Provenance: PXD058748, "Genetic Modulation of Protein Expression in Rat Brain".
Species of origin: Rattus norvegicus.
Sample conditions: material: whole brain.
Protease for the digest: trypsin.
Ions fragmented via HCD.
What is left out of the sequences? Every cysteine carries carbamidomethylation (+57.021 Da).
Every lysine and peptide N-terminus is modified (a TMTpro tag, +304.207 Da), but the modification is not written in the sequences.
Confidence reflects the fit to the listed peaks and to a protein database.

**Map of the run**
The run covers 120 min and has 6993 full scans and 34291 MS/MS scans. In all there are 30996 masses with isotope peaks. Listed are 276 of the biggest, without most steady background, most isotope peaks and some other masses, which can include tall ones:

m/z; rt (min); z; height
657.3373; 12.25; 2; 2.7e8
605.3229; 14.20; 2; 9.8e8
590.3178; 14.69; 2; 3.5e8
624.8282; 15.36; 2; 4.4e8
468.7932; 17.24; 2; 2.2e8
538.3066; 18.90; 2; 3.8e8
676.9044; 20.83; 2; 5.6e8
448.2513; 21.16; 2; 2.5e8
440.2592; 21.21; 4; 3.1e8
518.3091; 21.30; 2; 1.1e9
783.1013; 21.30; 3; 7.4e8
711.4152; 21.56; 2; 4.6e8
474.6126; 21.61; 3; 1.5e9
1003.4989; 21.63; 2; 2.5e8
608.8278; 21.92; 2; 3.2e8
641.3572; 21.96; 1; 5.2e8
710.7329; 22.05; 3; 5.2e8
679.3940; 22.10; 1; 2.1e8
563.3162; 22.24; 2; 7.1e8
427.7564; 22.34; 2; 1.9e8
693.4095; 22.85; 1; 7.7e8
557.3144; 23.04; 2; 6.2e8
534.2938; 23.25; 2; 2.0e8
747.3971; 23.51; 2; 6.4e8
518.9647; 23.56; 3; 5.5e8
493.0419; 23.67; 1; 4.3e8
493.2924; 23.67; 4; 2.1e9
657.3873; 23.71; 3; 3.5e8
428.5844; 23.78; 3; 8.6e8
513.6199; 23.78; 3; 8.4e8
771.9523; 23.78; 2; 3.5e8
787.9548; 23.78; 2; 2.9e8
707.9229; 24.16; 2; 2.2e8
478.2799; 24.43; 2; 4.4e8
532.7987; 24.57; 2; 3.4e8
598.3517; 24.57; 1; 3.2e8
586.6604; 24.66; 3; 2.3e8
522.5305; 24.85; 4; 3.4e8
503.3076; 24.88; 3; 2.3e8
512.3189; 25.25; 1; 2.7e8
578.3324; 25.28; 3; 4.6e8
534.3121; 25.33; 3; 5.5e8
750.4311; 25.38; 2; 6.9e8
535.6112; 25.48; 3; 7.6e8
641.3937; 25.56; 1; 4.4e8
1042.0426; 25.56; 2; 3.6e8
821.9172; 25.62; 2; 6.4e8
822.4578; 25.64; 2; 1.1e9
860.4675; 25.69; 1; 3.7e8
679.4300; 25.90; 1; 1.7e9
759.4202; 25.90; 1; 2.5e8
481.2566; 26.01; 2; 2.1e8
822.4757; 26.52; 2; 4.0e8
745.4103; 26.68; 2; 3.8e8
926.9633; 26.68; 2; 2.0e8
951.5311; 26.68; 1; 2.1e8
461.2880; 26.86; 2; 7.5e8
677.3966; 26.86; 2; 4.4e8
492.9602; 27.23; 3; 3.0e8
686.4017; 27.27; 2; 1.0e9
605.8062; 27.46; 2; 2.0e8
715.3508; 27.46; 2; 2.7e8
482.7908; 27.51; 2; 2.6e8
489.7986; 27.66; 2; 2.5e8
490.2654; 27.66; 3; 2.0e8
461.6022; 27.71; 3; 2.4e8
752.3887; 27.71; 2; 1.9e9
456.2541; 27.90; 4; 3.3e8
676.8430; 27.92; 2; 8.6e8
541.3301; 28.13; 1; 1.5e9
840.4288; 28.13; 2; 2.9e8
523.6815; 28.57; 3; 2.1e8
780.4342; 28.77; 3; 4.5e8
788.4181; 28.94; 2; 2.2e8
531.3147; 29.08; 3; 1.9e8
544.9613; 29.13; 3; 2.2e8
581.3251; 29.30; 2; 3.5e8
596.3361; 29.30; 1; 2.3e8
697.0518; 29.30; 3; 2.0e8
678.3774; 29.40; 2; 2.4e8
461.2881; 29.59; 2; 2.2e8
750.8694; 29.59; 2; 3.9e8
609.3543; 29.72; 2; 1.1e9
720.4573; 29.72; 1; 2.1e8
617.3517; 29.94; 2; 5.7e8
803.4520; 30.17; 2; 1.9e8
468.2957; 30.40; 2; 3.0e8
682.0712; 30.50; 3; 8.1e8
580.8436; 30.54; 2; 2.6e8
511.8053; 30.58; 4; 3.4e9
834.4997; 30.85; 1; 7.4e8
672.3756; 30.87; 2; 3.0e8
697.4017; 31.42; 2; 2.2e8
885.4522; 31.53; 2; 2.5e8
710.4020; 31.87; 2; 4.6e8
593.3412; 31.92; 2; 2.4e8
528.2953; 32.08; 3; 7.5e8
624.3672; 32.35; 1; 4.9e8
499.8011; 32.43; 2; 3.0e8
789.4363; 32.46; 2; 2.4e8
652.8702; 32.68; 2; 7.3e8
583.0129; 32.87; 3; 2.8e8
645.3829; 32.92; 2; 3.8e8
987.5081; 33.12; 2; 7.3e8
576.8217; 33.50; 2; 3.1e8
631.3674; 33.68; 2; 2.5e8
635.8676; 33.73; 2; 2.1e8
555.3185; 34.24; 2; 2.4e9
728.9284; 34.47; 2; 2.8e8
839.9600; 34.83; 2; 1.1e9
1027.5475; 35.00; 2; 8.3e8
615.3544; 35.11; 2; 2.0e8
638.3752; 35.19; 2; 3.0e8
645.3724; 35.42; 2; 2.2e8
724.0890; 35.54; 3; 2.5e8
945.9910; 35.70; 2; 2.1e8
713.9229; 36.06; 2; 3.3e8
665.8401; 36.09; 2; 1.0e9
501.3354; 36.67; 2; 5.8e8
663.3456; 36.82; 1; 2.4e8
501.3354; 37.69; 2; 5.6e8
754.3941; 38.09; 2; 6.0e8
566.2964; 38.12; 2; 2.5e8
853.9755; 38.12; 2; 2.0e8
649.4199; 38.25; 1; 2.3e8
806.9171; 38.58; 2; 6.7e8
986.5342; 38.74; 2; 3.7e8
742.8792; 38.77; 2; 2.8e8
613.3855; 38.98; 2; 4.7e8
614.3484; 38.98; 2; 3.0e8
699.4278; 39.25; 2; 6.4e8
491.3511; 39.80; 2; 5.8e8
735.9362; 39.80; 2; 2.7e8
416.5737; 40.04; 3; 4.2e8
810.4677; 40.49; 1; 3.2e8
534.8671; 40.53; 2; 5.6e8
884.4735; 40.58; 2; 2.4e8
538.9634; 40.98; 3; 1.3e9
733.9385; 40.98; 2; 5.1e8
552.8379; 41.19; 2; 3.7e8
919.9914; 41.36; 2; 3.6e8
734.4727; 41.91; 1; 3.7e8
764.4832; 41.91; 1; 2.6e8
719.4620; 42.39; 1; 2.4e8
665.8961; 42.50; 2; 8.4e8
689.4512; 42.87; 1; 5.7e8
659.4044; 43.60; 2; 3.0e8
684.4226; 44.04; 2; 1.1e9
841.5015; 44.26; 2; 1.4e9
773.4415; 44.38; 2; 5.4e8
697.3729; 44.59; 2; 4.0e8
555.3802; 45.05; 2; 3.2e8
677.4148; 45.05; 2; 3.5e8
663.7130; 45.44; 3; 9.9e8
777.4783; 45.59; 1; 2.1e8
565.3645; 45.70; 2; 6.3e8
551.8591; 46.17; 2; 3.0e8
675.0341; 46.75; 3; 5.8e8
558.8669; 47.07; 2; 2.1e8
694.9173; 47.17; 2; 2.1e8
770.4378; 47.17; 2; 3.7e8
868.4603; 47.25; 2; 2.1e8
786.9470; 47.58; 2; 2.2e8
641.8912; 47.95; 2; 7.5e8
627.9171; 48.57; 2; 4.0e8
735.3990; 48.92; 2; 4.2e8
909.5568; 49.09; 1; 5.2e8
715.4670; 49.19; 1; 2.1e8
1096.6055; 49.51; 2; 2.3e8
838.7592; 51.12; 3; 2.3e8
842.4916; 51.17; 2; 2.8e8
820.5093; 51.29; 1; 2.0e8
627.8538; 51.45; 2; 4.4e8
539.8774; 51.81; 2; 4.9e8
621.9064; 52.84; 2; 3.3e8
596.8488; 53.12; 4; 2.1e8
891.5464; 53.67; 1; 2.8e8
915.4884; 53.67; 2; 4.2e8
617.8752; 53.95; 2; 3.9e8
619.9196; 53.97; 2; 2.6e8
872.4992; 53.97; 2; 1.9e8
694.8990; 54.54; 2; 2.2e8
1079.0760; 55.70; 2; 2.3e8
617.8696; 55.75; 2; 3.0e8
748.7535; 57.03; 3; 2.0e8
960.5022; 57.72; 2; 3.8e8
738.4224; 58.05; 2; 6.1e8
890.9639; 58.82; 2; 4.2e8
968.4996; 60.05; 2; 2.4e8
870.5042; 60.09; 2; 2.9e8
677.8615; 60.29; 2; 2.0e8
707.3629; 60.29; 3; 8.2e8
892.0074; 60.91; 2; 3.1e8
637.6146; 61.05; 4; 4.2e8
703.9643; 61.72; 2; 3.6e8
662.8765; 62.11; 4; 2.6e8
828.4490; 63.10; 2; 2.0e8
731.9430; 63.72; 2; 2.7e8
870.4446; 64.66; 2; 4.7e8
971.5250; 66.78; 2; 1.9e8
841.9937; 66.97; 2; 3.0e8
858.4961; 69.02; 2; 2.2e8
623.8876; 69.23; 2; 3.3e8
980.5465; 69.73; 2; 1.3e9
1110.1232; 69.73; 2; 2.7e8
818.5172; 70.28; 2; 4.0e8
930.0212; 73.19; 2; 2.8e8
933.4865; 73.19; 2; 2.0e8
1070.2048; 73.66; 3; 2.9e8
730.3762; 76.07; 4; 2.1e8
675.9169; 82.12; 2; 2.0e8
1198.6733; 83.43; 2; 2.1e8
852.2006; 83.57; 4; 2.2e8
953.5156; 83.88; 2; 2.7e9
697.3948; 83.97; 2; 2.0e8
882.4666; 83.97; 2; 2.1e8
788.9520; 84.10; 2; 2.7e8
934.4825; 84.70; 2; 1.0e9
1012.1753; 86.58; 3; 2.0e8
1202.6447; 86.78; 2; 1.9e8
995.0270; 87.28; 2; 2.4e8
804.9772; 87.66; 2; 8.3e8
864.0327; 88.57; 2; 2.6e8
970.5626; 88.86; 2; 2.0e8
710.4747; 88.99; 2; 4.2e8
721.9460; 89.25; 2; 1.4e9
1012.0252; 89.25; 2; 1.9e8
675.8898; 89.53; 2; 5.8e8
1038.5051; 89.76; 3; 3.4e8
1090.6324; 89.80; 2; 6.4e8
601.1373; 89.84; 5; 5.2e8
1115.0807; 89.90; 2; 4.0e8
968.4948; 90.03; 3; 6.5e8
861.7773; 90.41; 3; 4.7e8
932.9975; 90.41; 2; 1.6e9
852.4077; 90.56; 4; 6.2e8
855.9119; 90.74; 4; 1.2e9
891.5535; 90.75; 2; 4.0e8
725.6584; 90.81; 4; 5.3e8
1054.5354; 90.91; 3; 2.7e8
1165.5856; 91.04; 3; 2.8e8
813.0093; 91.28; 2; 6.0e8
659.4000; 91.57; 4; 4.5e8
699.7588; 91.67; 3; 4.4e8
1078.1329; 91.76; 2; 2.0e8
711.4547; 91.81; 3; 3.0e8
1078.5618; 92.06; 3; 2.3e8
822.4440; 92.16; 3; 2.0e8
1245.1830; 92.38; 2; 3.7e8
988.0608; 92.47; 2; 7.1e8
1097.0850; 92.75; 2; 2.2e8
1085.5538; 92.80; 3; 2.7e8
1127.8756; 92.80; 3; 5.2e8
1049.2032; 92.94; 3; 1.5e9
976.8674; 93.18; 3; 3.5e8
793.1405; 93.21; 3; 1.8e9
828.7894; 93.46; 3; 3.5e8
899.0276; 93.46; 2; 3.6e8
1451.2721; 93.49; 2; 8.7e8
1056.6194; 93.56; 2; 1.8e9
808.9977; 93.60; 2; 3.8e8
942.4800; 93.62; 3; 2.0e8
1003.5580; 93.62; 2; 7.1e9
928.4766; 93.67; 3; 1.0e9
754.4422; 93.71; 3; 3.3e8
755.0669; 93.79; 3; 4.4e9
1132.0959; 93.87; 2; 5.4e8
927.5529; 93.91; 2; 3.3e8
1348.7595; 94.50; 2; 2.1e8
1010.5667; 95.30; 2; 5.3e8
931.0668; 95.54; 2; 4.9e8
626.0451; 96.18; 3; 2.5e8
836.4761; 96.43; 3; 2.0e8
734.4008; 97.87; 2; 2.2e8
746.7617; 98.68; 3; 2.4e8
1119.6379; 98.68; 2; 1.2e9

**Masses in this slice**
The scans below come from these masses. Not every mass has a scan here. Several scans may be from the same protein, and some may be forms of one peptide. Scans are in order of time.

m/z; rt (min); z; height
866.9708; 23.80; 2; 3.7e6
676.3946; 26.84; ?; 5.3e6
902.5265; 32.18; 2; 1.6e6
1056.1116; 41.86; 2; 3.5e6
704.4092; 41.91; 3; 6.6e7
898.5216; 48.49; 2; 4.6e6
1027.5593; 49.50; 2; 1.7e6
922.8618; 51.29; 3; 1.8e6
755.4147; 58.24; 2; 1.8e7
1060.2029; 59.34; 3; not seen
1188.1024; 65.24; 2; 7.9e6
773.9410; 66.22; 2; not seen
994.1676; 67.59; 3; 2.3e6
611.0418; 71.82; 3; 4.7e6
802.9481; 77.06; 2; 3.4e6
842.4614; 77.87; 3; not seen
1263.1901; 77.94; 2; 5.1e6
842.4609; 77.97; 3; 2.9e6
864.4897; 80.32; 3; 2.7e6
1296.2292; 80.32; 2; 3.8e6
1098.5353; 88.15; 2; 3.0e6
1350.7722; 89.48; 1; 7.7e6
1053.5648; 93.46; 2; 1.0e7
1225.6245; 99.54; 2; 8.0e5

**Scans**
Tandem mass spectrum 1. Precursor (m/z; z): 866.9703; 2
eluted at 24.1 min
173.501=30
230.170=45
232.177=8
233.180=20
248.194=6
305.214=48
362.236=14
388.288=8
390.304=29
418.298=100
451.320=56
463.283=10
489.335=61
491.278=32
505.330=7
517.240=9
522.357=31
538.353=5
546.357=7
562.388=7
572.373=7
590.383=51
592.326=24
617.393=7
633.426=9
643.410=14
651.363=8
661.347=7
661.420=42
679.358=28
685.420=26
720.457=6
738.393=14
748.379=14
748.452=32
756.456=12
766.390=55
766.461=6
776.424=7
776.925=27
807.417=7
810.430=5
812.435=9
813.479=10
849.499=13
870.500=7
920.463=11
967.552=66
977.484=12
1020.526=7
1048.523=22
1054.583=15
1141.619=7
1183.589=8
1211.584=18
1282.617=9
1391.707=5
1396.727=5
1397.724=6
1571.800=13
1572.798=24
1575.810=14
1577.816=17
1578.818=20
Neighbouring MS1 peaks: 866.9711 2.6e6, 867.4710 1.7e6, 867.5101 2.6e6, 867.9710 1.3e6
Peaks accounted for: 305.214: tag ion, 362.236: b1, 451.320: y1, 463.283: a2, 491.278: b2, 505.330: y2-NH3, 517.240: int(PGGAYA), 522.357: y2, 592.326: b3, 651.363: a4, 661.347: b4-H2O, 679.358: b4, 685.420: y3, 738.393: a5, 748.379: b5-H2O, 756.456: y4, 766.390: b5, 813.479: y5, 870.500: y6, 920.463: b7, 967.552: y7, 977.484: b8, 1020.526: a9, 1048.523: b9, 1054.583: y8, 1141.619: y9, 1183.589: a10, 1211.584: b10, 1282.617: b11
Possible sequences:
1. GETSSPGGAYAK (confidence 0.99)
Protein: G-protein coupled receptor-associated sorting protein 1 (Gprasp1, Q920R4)

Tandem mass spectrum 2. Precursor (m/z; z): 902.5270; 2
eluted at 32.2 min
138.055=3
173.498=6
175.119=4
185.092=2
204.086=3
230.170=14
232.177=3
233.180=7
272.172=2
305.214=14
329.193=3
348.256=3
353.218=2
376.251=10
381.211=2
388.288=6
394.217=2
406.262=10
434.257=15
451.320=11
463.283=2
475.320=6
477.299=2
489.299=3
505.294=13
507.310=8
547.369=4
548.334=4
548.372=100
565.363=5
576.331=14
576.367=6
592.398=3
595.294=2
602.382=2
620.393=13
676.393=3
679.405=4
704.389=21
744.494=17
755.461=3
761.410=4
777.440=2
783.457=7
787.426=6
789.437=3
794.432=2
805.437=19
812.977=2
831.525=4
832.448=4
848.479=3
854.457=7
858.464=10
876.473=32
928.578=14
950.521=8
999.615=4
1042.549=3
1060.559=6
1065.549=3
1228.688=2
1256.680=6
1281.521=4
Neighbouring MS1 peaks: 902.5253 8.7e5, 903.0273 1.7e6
Peaks accounted for: 185.092: int(PS), 305.214: tag ion, 381.211: int(PSPV), 406.262: a1, 434.257: b1, 451.320: y1, 477.299: a2, 505.294: b2, 548.334: a3, 548.372: y2, 576.331: b3, 676.393: a4, 704.389: b4, 744.494: y4, 777.440: a5, 787.426: b5-H2O, 805.437: b5, 831.525: y5, 848.479: a6, 858.464: b6-H2O, 876.473: b6, 928.578: y6, 999.615: y7, 1042.549: b8-H2O, 1060.559: b8, 1228.688: a10, 1256.680: b10
Possible sequences:
1. EAAQTAPSPVPK (confidence 0.99)
Protein: G1/S-specific cyclin-D3 (Ccnd3, P48961)

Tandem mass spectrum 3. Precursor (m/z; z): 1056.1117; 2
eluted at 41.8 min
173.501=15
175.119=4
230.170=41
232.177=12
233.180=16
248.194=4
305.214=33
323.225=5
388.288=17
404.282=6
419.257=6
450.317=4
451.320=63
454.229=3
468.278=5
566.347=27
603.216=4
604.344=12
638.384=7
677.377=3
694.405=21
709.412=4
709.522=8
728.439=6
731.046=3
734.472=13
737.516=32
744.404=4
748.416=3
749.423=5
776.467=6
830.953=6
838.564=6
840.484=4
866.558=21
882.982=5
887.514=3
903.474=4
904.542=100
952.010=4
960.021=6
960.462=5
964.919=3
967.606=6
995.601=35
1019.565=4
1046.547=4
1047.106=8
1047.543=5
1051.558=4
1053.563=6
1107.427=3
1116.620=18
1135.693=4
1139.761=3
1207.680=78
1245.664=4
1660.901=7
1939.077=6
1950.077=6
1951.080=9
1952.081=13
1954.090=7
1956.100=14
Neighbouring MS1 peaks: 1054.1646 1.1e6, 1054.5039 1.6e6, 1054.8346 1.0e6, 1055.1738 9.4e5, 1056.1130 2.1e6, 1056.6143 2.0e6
Peaks accounted for: 305.214: tag ion, 451.320: y1, 454.229: int(DPLQ), 566.347: y2, 604.344: b5²⁺, 677.377: y3-NH3, 694.405: y3, 709.412: b7²⁺, 709.522: a1, 737.516: b1, 830.953: b9²⁺, 838.564: a2, 866.558: b2, 887.514: y5-NH3, 904.542: y5, 967.606: a3, 995.601: b3, 1019.565: y6, 1047.106: prec-H2O²⁺, 1116.620: y7, 1207.680: b5, 1245.664: y8, 1660.901: b9
Possible sequences:
1. KEEPDPLQDK (confidence 0.99)
Protein: Protein FAM210A (Fam210a, Q5XIJ4)

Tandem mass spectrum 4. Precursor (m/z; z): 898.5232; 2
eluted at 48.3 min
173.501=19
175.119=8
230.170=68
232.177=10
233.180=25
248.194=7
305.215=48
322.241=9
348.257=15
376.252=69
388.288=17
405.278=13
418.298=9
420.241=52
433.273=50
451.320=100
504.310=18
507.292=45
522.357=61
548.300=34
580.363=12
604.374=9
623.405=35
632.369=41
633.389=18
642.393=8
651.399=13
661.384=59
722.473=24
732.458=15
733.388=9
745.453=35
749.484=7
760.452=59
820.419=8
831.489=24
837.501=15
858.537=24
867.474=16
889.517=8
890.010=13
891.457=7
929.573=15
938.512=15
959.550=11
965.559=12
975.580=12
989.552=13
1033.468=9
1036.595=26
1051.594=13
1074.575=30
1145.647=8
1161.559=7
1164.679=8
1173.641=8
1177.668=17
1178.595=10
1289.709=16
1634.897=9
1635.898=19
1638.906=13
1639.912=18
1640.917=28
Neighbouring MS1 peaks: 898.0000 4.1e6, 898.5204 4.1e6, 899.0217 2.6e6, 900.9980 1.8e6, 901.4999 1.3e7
Peaks accounted for: 305.215: tag ion, 420.241: b1, 451.320: y1, 522.357: y2, 548.300: b2, 623.405: y3, 633.389: a3, 661.384: b3, 722.473: y4, 732.458: a4, 760.452: b4, 831.489: b5, 837.501: y5, 889.517: prec-H2O²⁺, 890.010: prec-NH3²⁺, 959.550: b6, 965.559: y6, 1036.595: y7, 1074.575: b7, 1145.647: a8, 1173.641: b8
Possible sequences:
1. DQLVAQDVTAK (confidence 0.99)
Protein: Ccdc186 (Ccdc186, A0ABZ3NNW6)

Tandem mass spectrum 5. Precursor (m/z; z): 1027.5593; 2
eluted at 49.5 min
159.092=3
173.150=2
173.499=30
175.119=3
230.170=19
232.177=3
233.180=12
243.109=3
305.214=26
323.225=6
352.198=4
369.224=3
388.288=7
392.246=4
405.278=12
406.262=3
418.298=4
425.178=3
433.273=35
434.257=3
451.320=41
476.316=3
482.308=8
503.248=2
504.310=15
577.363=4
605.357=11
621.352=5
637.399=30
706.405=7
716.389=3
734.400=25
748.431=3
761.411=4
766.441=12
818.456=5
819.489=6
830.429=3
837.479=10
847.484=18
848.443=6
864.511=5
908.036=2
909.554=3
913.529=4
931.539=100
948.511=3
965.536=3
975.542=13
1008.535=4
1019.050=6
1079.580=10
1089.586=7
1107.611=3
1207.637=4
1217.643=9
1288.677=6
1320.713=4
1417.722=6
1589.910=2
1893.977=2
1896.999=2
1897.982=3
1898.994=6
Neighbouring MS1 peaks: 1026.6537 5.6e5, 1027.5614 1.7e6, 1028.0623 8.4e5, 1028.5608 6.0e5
Peaks accounted for: 159.092: imm. W, 243.109: int(QN), 305.214: tag ion, 405.278: a1, 433.273: b1, 451.320: y1, 476.316: a2, 504.310: b2, 577.363: a3, 605.357: b3, 637.399: y2, 706.405: a4, 716.389: b4-H2O, 734.400: b4, 748.431: y3-H2O, 766.441: y3, 819.489: a5, 837.479: y4, 847.484: b5, 948.511: y5-NH3, 965.536: y5, 975.542: b6, 1019.050: prec-NH3²⁺, 1079.580: y6, 1089.586: b7, 1207.637: y7, 1217.643: b8, 1288.677: b9, 1320.713: y8, 1417.722: b10
Possible sequences:
1. QATELQNQAEWK (confidence 0.99)
Protein: WD repeat-containing protein 91 (Wdr91, B2RYI0)

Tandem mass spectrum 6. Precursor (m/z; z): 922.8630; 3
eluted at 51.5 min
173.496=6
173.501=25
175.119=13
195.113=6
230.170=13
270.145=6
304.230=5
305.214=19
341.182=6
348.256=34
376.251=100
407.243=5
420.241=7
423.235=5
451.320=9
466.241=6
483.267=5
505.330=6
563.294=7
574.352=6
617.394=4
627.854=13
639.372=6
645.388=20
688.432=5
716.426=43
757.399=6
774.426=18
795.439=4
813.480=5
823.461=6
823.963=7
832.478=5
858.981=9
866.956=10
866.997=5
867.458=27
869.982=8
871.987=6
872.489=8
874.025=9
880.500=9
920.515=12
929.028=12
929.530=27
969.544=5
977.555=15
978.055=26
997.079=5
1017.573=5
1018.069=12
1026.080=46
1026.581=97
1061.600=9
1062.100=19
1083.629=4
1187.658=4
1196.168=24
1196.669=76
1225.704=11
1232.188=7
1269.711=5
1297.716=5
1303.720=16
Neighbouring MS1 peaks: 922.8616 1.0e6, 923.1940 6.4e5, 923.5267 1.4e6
Peaks accounted for: 175.119: y1, 195.113: int(PP), 270.145: int(PTA), 305.214: tag ion, 341.182: int(PTAA), 348.256: a1, 376.251: b1, 466.241: y4-NH3, 483.267: y4, 563.294: y5-NH3, 574.352: b3, 617.394: a4, 645.388: b4, 688.432: a5, 716.426: b5, 757.399: y7-NH3, 774.426: y7, 813.480: b6, 823.461: y16-NH3²⁺, 823.963: y16-NH3²⁺ M+1, 871.987: y17-NH3²⁺, 872.489: y17-NH3²⁺ M+1, 880.500: y17²⁺, 920.515: y18-NH3²⁺, 929.028: y18²⁺, 977.555: y19²⁺, 978.055: y19²⁺ M+1, 997.079: b18²⁺, 1017.573: y20-NH3²⁺, 1018.069: y20-NH3²⁺ M+1, 1026.080: y20²⁺, 1026.581: y20²⁺ M+1, 1061.600: y21²⁺, 1062.100: y21²⁺ M+1, 1187.658: y24-NH3²⁺, 1196.168: y24²⁺, 1225.704: y12
Possible sequences:
1. APTAAPPPPPPSRPGVVVPPPPPNR (confidence 0.90)
Protein: Actin nucleation-promoting factor WASL (Wasl, O08816)

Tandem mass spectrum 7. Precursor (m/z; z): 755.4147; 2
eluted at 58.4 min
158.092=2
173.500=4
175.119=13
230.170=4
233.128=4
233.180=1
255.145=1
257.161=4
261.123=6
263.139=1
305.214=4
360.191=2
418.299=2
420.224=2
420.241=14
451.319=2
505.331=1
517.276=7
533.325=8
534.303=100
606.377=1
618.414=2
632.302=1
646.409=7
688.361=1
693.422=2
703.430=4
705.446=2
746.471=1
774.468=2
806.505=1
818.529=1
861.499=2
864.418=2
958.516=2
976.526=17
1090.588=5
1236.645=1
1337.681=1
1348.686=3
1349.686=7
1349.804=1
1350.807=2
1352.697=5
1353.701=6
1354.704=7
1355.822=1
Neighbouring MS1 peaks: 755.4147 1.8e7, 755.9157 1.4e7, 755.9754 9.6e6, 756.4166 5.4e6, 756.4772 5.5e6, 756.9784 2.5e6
Peaks accounted for: 158.092: y1-NH3, 175.119: y1, 233.128: int(PY-CO), 257.161: y2-NH3, 261.123: int(PY), 263.139: int(YV), 305.214: tag ion, 360.191: int(PYV), 420.224: y3-NH3, 420.241: b1, 505.331: a2, 517.276: y4-NH3, 533.325: b2, 534.303: y4, 618.414: a3, 632.302: y5-NH3, 646.409: b3, 703.430: b4, 746.471: a5, 774.468: b5, 861.499: b6, 864.418: y8, 958.516: b7-H2O, 976.526: b7, 1090.588: y10, 1236.645: b9
Possible sequences:
1. DILGASDPYVR (confidence 0.99)
Protein: E3 ubiquitin-protein ligase NEDD4 (Nedd4, Q62940)

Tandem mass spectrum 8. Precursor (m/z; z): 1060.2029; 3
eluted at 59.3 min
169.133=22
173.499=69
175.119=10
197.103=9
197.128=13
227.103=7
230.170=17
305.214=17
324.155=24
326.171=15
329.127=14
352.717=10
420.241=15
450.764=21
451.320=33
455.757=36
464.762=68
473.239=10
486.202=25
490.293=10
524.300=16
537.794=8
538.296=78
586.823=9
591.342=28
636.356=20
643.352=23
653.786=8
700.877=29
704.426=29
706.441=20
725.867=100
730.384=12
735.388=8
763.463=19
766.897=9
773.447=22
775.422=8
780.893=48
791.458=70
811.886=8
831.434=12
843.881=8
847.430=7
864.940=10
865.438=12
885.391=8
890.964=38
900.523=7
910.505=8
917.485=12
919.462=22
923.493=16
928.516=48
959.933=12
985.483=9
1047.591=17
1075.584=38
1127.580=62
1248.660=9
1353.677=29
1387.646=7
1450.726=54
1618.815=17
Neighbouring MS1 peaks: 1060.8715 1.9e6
Peaks accounted for: 169.133: int(PV-CO), 175.119: y1, 197.128: int(PV), 227.103: int(PE), 305.214: tag ion, 324.155: int(PPE), 326.171: int(PVE), 329.127: int(CPA), 455.757: b6-H2O²⁺, 464.762: b6²⁺, 473.239: int(FPVE), 486.202: int(PVEC), 490.293: b2, 538.296: b7²⁺, 586.823: b8²⁺, 591.342: b3, 636.356: b9²⁺, 643.352: y6, 700.877: b10²⁺, 704.426: b4, 725.867: y14²⁺, 730.384: y7, 763.463: a5, 773.447: b5-H2O, 780.893: b11²⁺, 791.458: b5, 831.434: y8, 864.940: b13²⁺, 865.438: b13²⁺ M+1, 900.523: a6, 910.505: b6-H2O, 928.516: b6, 1047.591: a7, 1075.584: b7, 1127.580: y11, 1353.677: y13, 1450.726: y14, 1618.815: y16
Possible sequences:
1. ANTLSHFPVECPAPPEPAQTSPGVSQR (confidence 0.99)
Protein: TBC1 domain family member 1 (Tbc1d1, A0A8I5ZMX5)

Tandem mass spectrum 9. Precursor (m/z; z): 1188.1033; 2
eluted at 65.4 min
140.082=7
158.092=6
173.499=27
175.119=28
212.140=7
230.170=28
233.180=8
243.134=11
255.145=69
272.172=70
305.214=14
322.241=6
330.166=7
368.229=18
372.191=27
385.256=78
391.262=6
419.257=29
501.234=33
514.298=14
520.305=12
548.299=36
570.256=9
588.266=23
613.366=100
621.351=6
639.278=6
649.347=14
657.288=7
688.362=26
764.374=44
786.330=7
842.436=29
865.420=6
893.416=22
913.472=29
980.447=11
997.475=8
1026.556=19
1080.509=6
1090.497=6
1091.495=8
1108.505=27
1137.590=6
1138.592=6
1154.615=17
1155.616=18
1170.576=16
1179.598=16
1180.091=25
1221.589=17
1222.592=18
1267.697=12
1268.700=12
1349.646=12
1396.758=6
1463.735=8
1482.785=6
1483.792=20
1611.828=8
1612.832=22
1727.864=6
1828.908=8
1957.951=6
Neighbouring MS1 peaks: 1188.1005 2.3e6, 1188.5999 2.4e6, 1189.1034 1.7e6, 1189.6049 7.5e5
Peaks accounted for: 158.092: y1-NH3, 175.119: y1, 243.134: int(EL), 255.145: y2-NH3, 272.172: y2, 305.214: tag ion, 368.229: y3-NH3, 385.256: y3, 391.262: a1, 419.257: b1, 514.298: y4, 520.305: a2, 548.299: b2, 613.366: y5, 621.351: a3, 649.347: b3, 764.374: b4, 842.436: y8, 865.420: a5, 893.416: b5, 913.472: y9, 980.447: b6, 1026.556: y10, 1080.509: a7, 1090.497: b7-H2O, 1091.495: b7-H2O M+1, 1108.505: b7, 1137.590: y11-NH3, 1138.592: y11-NH3 M+1, 1154.615: y11, 1155.616: y11 M+1, 1179.598: prec-NH3²⁺, 1180.091: prec-NH3²⁺ M+1, 1221.589: b8, 1222.592: b8 M+1, 1267.697: y12, 1268.700: y12 M+1, 1349.646: b9, 1482.785: y14, 1611.828: y15
Possible sequences:
1. NETDESQIQLAGGDVELPR (confidence 0.99)
Protein: Complexin 3 (Cplx3, D4ABY0)

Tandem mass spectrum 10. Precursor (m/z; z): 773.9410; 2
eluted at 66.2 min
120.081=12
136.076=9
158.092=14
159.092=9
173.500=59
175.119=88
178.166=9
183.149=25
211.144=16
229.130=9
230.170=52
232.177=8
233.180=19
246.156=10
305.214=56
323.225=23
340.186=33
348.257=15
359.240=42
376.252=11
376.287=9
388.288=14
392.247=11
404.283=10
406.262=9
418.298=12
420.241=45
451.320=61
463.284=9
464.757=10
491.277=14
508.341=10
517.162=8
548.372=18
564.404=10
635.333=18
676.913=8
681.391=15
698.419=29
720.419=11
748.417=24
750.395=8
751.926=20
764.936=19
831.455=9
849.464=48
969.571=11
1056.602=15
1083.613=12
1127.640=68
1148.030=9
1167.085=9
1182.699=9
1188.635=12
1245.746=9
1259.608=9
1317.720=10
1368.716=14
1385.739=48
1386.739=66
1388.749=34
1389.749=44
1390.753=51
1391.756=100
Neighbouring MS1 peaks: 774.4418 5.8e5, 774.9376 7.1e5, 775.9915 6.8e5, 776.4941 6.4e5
Peaks accounted for: 158.092: y1-NH3, 175.119: y1, 229.130: y2-NH3, 246.156: y2, 305.214: tag ion, 340.186: int(PLE), 359.240: y3, 392.247: a1, 420.241: b1, 463.284: a2, 491.277: b2, 635.333: b4, 681.391: y6-NH3, 698.419: y6, 720.419: a5, 748.417: b5, 764.936: prec-H2O²⁺, 831.455: b6-H2O, 849.464: b6, 969.571: y9, 1056.602: y10, 1127.640: y11, 1188.635: b9
Possible sequences:
1. DASGLTPLELAR (confidence 0.99)
Protein: Cyclin-dependent kinase 4 inhibitor D (Cdkn2d, Q6P4Z7)

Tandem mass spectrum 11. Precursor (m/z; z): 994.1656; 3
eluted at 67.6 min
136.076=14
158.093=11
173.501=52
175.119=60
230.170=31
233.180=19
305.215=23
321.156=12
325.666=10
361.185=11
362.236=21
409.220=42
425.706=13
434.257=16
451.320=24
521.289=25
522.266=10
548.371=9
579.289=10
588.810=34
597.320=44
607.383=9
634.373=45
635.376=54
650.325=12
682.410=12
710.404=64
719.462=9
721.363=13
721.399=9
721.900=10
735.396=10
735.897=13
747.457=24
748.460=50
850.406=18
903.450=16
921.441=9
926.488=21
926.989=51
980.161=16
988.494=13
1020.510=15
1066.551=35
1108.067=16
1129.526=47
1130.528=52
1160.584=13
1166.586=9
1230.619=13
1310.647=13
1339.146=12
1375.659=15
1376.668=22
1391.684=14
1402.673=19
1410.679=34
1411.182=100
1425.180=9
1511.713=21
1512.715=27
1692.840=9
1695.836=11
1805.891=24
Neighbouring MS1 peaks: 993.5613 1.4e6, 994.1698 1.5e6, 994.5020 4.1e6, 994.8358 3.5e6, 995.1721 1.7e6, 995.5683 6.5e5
Peaks accounted for: 136.076: imm. Y, 158.093: y1-NH3, 175.119: y1, 305.215: tag ion, 321.156: y2-NH3, 362.236: b1, 409.220: y3, 522.266: b2, 579.289: b3, 588.810: b9²⁺, 650.325: b4, 721.363: b5, 735.396: b12²⁺, 735.897: b12²⁺ M+1, 850.406: b6, 921.441: b7, 926.488: b16²⁺, 988.494: prec-NH3³⁺, 1020.510: b8, 1129.526: y9, 1130.528: y9 M+1, 1511.713: y13, 1512.715: y13 M+1
Possible sequences:
1. GCGAAEAVRPPVPAVDFTNTQEAYR (confidence 0.99)
Protein: Proline dehydrogenase (Prodh, F1MAR6)

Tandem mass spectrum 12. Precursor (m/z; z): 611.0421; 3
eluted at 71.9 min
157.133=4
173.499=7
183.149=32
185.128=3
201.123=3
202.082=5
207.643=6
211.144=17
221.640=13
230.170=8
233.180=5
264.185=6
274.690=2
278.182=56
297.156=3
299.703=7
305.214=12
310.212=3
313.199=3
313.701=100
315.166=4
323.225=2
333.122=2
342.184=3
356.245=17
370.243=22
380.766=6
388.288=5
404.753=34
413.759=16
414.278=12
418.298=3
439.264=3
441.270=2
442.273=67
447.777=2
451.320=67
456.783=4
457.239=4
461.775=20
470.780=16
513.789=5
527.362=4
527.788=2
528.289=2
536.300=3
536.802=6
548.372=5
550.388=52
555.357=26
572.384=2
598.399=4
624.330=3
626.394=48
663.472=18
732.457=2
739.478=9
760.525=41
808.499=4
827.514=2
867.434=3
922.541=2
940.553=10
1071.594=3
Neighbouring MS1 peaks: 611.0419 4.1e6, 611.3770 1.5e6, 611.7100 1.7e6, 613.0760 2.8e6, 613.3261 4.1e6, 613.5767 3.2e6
Peaks accounted for: 157.133: int(LA-CO), 183.149: int(PL-CO), 185.128: int(LA), 201.123: int(IS), 202.082: int(SN), 211.144: int(PL), 221.640: b1²⁺, 278.182: b2²⁺, 297.156: int(ISN-H2O), 305.214: tag ion, 310.212: int(PLV), 313.701: b3²⁺, 315.166: int(ISN), 333.122: int(SNM), 342.184: int(MPL), 370.243: b4²⁺, 380.766: y4²⁺, 404.753: b5-H2O²⁺, 413.759: b5²⁺, 414.278: a1, 442.273: b1, 451.320: y1, 461.775: b6-H2O²⁺, 470.780: b6²⁺, 527.362: a2, 527.788: b7-NH3²⁺, 528.289: b7-NH3²⁺ M+1, 536.300: b7²⁺, 550.388: y2, 555.357: b2, 598.399: a3, 626.394: b3, 663.472: y3, 739.478: b4, 760.525: y4, 808.499: b5-H2O, 922.541: b6-H2O, 940.553: b6, 1071.594: b7
Possible sequences:
1. HLAISNMPLVK (confidence 0.99)
Protein: Endoplasmic reticulum aminopeptidase 1 (Erap1, Q9JJ22)

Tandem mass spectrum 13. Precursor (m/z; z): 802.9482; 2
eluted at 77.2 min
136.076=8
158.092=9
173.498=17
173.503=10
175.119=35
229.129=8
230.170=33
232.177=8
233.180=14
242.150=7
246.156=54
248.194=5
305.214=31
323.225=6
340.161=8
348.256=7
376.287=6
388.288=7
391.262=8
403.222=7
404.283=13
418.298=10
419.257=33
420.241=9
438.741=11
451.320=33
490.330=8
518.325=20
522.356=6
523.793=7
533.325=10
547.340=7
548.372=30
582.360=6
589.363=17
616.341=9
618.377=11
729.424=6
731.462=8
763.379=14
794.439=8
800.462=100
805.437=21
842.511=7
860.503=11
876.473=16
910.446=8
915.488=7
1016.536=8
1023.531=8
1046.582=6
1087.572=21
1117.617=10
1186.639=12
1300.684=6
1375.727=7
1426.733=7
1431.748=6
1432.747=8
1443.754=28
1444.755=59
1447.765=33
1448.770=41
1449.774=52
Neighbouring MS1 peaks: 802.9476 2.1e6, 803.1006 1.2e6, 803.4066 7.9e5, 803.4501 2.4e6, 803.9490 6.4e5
Peaks accounted for: 158.092: y1-NH3, 175.119: y1, 229.129: y2-NH3, 242.150: int(ALG), 246.156: y2, 305.214: tag ion, 391.262: a1, 419.257: b1, 490.330: a2, 518.325: b2, 589.363: b3, 616.341: y6, 729.424: y7, 794.439: prec-NH3²⁺, 800.462: y8, 805.437: b5, 876.473: b6, 915.488: y9, 1016.536: y10, 1046.582: b8, 1087.572: y11, 1117.617: b9, 1186.639: y12
Possible sequences:
1. NVATDALGALEAR (confidence 0.99)
Protein: Receptor expression-enhancing protein 6 (Reep6, Q5XI60)

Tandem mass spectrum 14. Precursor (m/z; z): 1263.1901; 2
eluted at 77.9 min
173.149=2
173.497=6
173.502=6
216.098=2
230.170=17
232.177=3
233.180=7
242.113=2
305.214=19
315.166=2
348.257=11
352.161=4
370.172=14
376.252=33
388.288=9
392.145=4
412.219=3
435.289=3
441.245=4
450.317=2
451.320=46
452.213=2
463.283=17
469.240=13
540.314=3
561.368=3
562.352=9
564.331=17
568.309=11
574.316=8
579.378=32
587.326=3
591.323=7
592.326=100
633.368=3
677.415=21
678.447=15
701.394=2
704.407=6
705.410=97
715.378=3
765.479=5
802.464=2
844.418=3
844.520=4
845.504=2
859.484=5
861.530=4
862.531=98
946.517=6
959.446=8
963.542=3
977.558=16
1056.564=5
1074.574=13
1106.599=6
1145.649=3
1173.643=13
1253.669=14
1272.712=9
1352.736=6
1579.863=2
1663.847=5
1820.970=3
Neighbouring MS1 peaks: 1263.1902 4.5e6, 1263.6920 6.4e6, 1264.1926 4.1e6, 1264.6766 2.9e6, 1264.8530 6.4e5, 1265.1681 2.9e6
Peaks accounted for: 216.098: int(SQ), 242.113: int(PGS), 305.214: tag ion, 315.166: int(SQV), 348.257: a1, 370.172: int(PGSQ), 376.252: b1, 392.145: int(FED), 412.219: int(PSVQ), 435.289: a2, 451.320: y1, 463.283: b2, 469.240: int(PGSQV), 561.368: y2-H2O, 562.352: y2-NH3, 564.331: a3, 568.309: int(PGSQVV), 574.316: b3-H2O, 579.378: y2, 592.326: b3, 677.415: a4, 678.447: y3, 705.410: b4, 765.479: y4, 802.464: b5, 844.520: y5-H2O, 845.504: y5-NH3, 859.484: b6, 862.531: y5, 946.517: b7, 977.558: y6, 1056.564: b8-H2O, 1074.574: b8, 1106.599: y7, 1145.649: a9, 1173.643: b9, 1253.669: y8, 1272.712: b10, 1352.736: y9, 1579.863: y11, 1663.847: b13, 1820.970: y14
Possible sequences:
1. ASELPGSQVVFEDPSVQK (confidence 0.99)
Protein: Na(+)/citrate cotransporter (Slc13a5, Q8CJ44)

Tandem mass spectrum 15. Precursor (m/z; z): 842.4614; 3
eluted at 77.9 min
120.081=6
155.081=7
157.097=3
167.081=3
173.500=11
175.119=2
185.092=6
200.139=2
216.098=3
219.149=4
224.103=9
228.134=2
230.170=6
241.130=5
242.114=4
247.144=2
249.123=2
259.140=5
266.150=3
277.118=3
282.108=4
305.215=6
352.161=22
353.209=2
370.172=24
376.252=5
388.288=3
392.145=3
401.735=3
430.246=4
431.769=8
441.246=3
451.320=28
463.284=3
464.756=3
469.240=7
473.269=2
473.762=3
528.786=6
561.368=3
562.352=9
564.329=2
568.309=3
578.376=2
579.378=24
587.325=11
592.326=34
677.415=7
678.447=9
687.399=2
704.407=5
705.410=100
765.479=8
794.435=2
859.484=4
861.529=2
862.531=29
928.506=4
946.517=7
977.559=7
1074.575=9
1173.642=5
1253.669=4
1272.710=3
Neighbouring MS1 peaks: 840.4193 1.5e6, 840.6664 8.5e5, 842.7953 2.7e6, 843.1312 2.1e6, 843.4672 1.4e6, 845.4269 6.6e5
The same neutral mass as scan 14, in a different charge state and at about the same time. Recurring here: scan 14's b10, y1, y2, y3, y4, y5, y6 and y8.
Peaks accounted for: 120.081: imm. F, 155.081: int(PG), 157.097: int(PS-CO), 167.081: int(PS-H2O), 185.092: int(PS), 200.139: int(QV-CO), 216.098: int(SQ), 219.149: int(VF-CO), 224.103: int(PGS-H2O), 228.134: int(QV), 242.114: int(PGS), 247.144: int(VF), 249.123: int(FE-CO), 277.118: int(FE), 305.215: tag ion, 370.172: int(PGSQ), 376.252: b1, 392.145: int(FED), 431.769: y5²⁺, 451.320: y1, 463.284: b2, 469.240: int(PGSQV), 561.368: y2-H2O, 562.352: y2-NH3, 564.329: a3, 568.309: int(PGSQVV), 579.378: y2, 592.326: b3, 677.415: a4, 678.447: y3, 687.399: b4-H2O, 705.410: b4, 765.479: y4, 859.484: b6, 862.531: y5, 928.506: b7-H2O, 946.517: b7, 977.559: y6, 1074.575: b8, 1173.642: b9, 1253.669: y8, 1272.710: b10
Possible sequences:
1. ASELPGSQVVFEDPSVQK (confidence 0.99)
Protein: Na(+)/citrate cotransporter (Slc13a5, Q8CJ44)

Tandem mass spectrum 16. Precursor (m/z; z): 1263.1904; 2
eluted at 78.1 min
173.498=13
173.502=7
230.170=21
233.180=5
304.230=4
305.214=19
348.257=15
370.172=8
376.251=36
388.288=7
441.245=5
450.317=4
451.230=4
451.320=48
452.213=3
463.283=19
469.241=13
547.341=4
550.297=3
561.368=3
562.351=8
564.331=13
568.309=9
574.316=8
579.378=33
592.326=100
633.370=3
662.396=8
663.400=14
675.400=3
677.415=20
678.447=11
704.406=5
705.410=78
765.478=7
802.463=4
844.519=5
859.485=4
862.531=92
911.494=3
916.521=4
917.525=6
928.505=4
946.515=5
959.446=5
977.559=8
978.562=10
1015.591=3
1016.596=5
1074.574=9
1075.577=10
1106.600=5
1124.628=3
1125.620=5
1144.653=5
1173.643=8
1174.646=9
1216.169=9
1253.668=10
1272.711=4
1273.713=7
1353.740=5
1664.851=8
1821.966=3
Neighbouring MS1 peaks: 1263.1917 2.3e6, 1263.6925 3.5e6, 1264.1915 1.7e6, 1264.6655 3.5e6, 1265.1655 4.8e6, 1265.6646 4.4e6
The same precursor as scan 14 and at about the same time. Recurring here: scan 14's y1, y2, y3, y4, y5, y6, y7 and y8.
Peaks accounted for: 305.214: tag ion, 348.257: a1, 370.172: int(PGSQ), 376.251: b1, 451.320: y1, 463.283: b2, 469.241: int(PGSQV), 561.368: y2-H2O, 562.351: y2-NH3, 564.331: a3, 568.309: int(PGSQVV), 574.316: b3-H2O, 579.378: y2, 592.326: b3, 677.415: a4, 678.447: y3, 705.410: b4, 765.478: y4, 802.463: b5, 844.519: y5-H2O, 859.485: b6, 862.531: y5, 928.505: b7-H2O, 946.515: b7, 977.559: y6, 1074.574: b8, 1075.577: y17²⁺, 1106.600: y7, 1173.643: b9, 1174.646: b9 M+1, 1253.668: y8, 1272.711: b10
Possible sequences:
1. ASELPGSQVVFEDPSVQK (confidence 0.99)
Protein: Na(+)/citrate cotransporter (Slc13a5, Q8CJ44)

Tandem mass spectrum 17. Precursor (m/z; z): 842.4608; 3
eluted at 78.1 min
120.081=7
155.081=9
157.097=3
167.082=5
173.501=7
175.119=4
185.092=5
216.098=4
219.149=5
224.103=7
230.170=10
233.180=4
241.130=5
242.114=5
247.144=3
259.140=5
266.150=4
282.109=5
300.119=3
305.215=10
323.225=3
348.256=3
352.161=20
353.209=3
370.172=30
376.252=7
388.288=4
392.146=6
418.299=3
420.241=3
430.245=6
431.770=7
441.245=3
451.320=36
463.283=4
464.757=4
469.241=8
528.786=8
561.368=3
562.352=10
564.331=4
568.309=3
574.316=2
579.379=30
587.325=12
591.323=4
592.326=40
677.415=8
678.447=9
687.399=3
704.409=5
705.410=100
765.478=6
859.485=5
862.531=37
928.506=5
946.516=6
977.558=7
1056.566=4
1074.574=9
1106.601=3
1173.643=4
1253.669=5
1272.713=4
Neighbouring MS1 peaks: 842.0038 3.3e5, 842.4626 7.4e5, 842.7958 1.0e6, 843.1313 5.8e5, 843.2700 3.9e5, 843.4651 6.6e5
Same precursor as scan 15 and at about the same time. The peaks in common include scan 15's y1, y2, y3, y4, y5, y5²⁺, y6 and y8.
Peaks accounted for: 120.081: imm. F, 155.081: int(PG), 157.097: int(PS-CO), 167.082: int(PS-H2O), 185.092: int(PS), 216.098: int(SQ), 219.149: int(VF-CO), 224.103: int(PGS-H2O), 242.114: int(PGS), 247.144: int(VF), 282.109: int(DPS-H2O), 300.119: int(DPS), 305.215: tag ion, 348.256: a1, 370.172: int(PGSQ), 376.252: b1, 392.146: int(FED), 431.770: y5²⁺, 451.320: y1, 463.283: b2, 469.241: int(PGSQV), 561.368: y2-H2O, 562.352: y2-NH3, 564.331: a3, 568.309: int(PGSQVV), 574.316: b3-H2O, 579.379: y2, 592.326: b3, 677.415: a4, 678.447: y3, 687.399: b4-H2O, 705.410: b4, 765.478: y4, 859.485: b6, 862.531: y5, 928.506: b7-H2O, 946.516: b7, 977.558: y6, 1056.566: b8-H2O, 1074.574: b8, 1106.601: y7, 1173.643: b9, 1253.669: y8, 1272.713: b10
Possible sequences:
1. ASELPGSQVVFEDPSVQK (confidence 0.99)
Protein: Na(+)/citrate cotransporter (Slc13a5, Q8CJ44)

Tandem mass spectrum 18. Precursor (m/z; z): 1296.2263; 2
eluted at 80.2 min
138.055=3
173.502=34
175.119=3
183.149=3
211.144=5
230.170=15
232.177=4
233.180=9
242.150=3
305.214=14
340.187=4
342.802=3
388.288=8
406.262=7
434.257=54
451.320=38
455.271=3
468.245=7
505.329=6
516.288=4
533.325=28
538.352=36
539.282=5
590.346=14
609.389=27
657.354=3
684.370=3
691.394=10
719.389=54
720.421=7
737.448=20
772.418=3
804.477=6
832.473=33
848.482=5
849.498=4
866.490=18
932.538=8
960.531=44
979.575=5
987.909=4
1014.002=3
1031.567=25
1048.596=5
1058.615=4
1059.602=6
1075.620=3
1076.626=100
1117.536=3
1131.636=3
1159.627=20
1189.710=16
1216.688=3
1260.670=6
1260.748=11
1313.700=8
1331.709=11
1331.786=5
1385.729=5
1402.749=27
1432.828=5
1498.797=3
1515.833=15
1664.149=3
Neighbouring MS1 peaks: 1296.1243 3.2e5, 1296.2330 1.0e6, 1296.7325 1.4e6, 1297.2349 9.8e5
Peaks accounted for: 183.149: int(LP-CO), 211.144: int(LP), 242.150: int(LQ), 305.214: tag ion, 340.187: int(PLE), 406.262: a1, 434.257: b1, 451.320: y1, 468.245: int(PLEQ), 505.329: a2, 533.325: b2, 538.352: y2, 539.282: int(PLEQA), 590.346: b3, 609.389: y3, 691.394: a4, 719.389: b4, 720.421: y4-NH3, 737.448: y4, 804.477: a5, 832.473: b5, 848.482: y5-H2O, 866.490: y5, 932.538: a6, 960.531: b6, 979.575: y6, 1031.567: b7, 1058.615: y7-H2O, 1059.602: y7-NH3, 1076.626: y7, 1131.636: a8, 1159.627: b8, 1189.710: y8, 1260.670: b9, 1260.748: y9, 1313.700: b10-H2O, 1331.709: b10, 1331.786: y10, 1385.729: b11-NH3, 1402.749: b11, 1432.828: y11, 1498.797: b12-NH3, 1515.833: b12
Possible sequences:
1. EVGELQAQTAALPLEQASK (confidence 0.99)
Protein: Spectrin, beta, non-erythrocytic 4 (Sptbn4, A0A0G2K677)

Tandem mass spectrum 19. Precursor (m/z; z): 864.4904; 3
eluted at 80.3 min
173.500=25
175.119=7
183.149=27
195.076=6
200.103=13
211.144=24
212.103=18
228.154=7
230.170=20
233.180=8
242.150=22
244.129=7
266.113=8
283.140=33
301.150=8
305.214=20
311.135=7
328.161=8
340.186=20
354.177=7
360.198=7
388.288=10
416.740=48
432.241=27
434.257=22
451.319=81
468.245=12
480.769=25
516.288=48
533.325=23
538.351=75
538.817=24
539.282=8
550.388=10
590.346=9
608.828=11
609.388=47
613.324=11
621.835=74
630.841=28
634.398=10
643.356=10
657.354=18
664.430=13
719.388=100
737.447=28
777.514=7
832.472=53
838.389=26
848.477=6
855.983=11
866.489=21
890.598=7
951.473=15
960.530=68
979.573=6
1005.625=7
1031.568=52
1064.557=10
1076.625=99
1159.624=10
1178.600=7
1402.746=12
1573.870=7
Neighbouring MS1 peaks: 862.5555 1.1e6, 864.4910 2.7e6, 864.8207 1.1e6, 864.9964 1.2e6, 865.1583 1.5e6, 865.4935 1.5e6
The same neutral mass as scan 18, in a different charge state and at about the same time. The peaks in common include scan 18's b11, y1, y2, y3, y4, y5, y6 and y7.
Peaks accounted for: 183.149: int(LP-CO), 200.103: int(QA), 211.144: int(LP), 242.150: int(LQ), 244.129: int(TAA), 283.140: int(AQT-H2O), 301.150: int(AQT), 305.214: tag ion, 328.161: int(QAQ), 340.186: int(PLE), 434.257: b1, 451.319: y1, 468.245: int(PLEQ), 533.325: b2, 538.351: y2, 538.817: y7²⁺, 539.282: int(PLEQA), 590.346: b3, 609.388: y3, 719.388: b4, 737.447: y4, 832.472: b5, 848.477: y5-H2O, 866.489: y5, 960.530: b6, 979.573: y6, 1031.568: b7, 1076.625: y7, 1159.624: b8, 1402.746: b11
Possible sequences:
1. EVGELQAQTAALPLEQASK (confidence 0.99)
Protein: Spectrin, beta, non-erythrocytic 4 (Sptbn4, A0A0G2K677)

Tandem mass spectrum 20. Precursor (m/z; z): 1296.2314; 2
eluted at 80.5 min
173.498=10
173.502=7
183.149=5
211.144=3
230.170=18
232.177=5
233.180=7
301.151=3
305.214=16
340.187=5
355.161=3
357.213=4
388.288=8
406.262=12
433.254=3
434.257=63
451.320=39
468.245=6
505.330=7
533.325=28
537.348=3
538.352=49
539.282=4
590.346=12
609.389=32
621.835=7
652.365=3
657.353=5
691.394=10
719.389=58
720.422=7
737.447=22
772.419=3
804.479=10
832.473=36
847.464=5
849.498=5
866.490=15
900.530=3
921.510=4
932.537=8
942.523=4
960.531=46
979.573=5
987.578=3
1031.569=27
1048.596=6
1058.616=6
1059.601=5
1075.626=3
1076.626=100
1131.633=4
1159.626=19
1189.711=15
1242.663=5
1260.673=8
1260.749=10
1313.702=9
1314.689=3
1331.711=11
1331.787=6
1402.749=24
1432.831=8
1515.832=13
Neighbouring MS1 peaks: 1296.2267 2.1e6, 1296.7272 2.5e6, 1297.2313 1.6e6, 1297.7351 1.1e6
The same neutral mass as scan 19, at another charge and at about the same time. Shared peaks include that scan's b11, y1, y2, y3, y4, y5, y6 and y7.
Peaks accounted for: 183.149: int(LP-CO), 211.144: int(LP), 301.151: int(AQT), 305.214: tag ion, 340.187: int(PLE), 357.213: int(TAAL), 406.262: a1, 434.257: b1, 451.320: y1, 468.245: int(PLEQ), 505.330: a2, 533.325: b2, 538.352: y2, 539.282: int(PLEQA), 590.346: b3, 609.389: y3, 691.394: a4, 719.389: b4, 720.422: y4-NH3, 737.447: y4, 804.479: a5, 832.473: b5, 866.490: y5, 932.537: a6, 942.523: b6-H2O, 960.531: b6, 979.573: y6, 1031.569: b7, 1058.616: y7-H2O, 1059.601: y7-NH3, 1076.626: y7, 1131.633: a8, 1159.626: b8, 1189.711: y8, 1242.663: b9-H2O, 1260.673: b9, 1260.749: y9, 1313.702: b10-H2O, 1314.689: b10-NH3, 1331.711: b10, 1331.787: y10, 1402.749: b11, 1432.831: y11, 1515.832: b12
Possible sequences:
1. EVGELQAQTAALPLEQASK (confidence 0.99)
Protein: Spectrin, beta, non-erythrocytic 4 (Sptbn4, A0A0G2K677)

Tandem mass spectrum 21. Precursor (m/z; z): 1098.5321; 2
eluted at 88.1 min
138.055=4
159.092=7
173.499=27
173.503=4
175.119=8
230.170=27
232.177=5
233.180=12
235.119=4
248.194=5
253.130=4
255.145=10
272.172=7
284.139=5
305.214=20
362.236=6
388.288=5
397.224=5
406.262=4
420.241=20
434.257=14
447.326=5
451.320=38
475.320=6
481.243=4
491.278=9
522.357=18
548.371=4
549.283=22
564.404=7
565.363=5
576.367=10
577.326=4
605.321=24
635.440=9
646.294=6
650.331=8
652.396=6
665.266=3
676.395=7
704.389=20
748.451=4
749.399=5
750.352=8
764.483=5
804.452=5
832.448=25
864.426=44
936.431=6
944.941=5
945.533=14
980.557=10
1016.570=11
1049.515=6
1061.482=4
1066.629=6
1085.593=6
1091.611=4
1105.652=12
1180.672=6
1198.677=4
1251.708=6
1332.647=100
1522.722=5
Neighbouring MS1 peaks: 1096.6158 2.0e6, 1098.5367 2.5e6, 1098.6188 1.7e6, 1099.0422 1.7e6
Peaks accounted for: 159.092: imm. W, 175.119: y1, 255.145: y2-NH3, 272.172: y2, 305.214: tag ion, 397.224: int(PWL), 406.262: a1, 434.257: b1, 549.283: b2, 646.294: y5-NH3, 650.331: b3, 749.399: b4, 750.352: y6, 864.426: b5, 936.431: y7, 1049.515: y8, 1332.647: y10
Possible sequences:
1. EDTVDPWLWSNNYPR (confidence 0.99)
Protein: G-protein coupled receptor-associated sorting protein 1 (Gprasp1, Q920R4)

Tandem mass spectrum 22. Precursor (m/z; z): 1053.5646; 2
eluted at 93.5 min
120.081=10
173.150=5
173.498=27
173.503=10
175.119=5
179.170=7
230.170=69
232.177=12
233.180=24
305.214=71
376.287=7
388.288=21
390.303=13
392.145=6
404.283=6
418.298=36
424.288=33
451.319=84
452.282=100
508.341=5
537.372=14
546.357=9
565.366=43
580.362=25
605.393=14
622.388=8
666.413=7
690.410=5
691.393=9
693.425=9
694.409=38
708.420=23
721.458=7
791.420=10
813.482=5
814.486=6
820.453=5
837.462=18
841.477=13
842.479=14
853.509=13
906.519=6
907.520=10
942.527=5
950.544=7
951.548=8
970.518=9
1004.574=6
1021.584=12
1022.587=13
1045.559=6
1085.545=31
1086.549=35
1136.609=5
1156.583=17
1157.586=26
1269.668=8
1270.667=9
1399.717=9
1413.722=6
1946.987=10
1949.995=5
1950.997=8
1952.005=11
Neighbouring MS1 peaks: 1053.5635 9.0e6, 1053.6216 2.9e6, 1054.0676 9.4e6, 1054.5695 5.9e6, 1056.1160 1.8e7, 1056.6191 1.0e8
Peaks accounted for: 120.081: imm. F, 305.214: tag ion, 392.145: int(FED), 424.288: a1, 451.319: y1, 452.282: b1, 537.372: a2, 565.366: b2, 580.362: y2, 666.413: a3, 690.410: y3-H2O, 691.393: y3-NH3, 694.409: b3, 708.420: y3, 813.482: a4, 837.462: y4, 841.477: b4, 842.479: b4 M+1, 942.527: a5, 950.544: y5, 951.548: y5 M+1, 970.518: b5, 1021.584: y6, 1022.587: y6 M+1, 1085.545: b6, 1086.549: b6 M+1, 1136.609: y7, 1156.583: b7, 1269.668: b8, 1270.667: b8 M+1
Possible sequences:
1. FIEFEDALEQEK (confidence 0.99)
Protein: C-Jun-amino-terminal kinase-interacting protein 3 (Mapk8ip3, E9PSK7)

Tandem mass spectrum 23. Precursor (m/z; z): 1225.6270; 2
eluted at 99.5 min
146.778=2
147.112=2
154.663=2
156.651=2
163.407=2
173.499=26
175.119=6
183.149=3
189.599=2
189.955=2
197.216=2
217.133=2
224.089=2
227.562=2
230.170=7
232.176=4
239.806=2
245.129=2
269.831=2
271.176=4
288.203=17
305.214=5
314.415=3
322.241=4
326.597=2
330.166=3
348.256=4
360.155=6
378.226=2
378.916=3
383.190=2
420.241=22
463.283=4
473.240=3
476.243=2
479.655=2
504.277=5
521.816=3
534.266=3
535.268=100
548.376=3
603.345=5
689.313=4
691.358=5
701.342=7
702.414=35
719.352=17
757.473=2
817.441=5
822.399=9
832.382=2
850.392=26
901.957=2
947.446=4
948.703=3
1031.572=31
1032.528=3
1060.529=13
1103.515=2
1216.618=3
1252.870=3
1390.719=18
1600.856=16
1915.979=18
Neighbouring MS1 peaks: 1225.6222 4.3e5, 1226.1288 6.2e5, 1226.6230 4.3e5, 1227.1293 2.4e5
Peaks accounted for: 175.119: y1, 217.133: int(PF-CO), 245.129: int(PF), 271.176: y2-NH3, 288.203: y2, 305.214: tag ion, 330.166: int(DLT), 360.155: int(PFD), 420.241: b1, 473.240: int(LPFD), 504.277: y4, 535.268: b2, 603.345: y5, 689.313: int(PFDLTD), 691.358: a4, 701.342: b4-H2O, 702.414: y6, 719.352: b4, 817.441: y7, 822.399: a5, 832.382: b5-H2O, 850.392: b5, 947.446: b6, 1031.572: y9, 1032.528: a7, 1060.529: b7, 1216.618: prec-H2O²⁺, 1390.719: y12, 1600.856: y14, 1915.979: y17
Possible sequences:
1. DDPSMPLPFDLTDVVSEIR (confidence 0.99)
Protein: Alpha-ketoglutarate-dependent dioxygenase FTO (Fto, Q2A121)

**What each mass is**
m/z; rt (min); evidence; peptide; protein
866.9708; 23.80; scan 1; GETSSPGGAYAK; Gprasp1
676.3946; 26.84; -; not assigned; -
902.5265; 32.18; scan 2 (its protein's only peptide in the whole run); EAAQTAPSPVPK; Ccnd3 (rests on one peptide)
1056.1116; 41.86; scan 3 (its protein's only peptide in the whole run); KEEPDPLQDK; Fam210a (rests on one peptide)
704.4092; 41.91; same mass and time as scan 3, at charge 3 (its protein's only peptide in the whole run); KEEPDPLQDK; Fam210a (rests on one peptide)
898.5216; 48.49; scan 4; DQLVAQDVTAK; Ccdc186
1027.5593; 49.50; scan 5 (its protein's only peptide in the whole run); QATELQNQAEWK; Wdr91 (rests on one peptide)
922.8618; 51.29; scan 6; APTAAPPPPPPSRPGVVVPPPPPNR; Wasl
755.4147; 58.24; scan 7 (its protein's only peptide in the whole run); DILGASDPYVR; Nedd4 (rests on one peptide)
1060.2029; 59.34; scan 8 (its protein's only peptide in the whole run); ANTLSHFPVECPAPPEPAQTSPGVSQR; Tbc1d1 (rests on one peptide)
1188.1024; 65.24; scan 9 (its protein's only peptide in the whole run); NETDESQIQLAGGDVELPR; Cplx3 (rests on one peptide)
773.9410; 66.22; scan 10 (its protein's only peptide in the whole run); DASGLTPLELAR; Cdkn2d (rests on one peptide)
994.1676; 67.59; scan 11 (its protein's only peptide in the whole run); GCGAAEAVRPPVPAVDFTNTQEAYR; Prodh (rests on one peptide)
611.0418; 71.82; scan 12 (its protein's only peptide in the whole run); HLAISNMPLVK; Erap1 (rests on one peptide)
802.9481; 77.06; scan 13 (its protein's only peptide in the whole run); NVATDALGALEAR; Reep6 (rests on one peptide)
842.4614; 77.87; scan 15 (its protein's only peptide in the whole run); ASELPGSQVVFEDPSVQK; Slc13a5 (rests on one peptide)
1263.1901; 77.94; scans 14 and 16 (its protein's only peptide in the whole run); ASELPGSQVVFEDPSVQK; Slc13a5 (rests on one peptide)
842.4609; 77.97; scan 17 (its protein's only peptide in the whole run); ASELPGSQVVFEDPSVQK; Slc13a5 (rests on one peptide)
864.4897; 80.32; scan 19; EVGELQAQTAALPLEQASK; Sptbn4
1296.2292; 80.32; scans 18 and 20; EVGELQAQTAALPLEQASK; Sptbn4
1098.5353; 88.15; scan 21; EDTVDPWLWSNNYPR; Gprasp1
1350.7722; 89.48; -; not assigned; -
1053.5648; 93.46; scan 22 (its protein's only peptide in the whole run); FIEFEDALEQEK; Mapk8ip3 (rests on one peptide)
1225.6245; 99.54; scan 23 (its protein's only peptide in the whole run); DDPSMPLPFDLTDVVSEIR; Fto (rests on one peptide)

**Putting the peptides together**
- Scans 1 and 21: 2 peptides of G-protein coupled receptor-associated sorting protein 1 (Gprasp1, Q920R4). These scans cover residues 64-75 and 696-710 of its 1346 residues.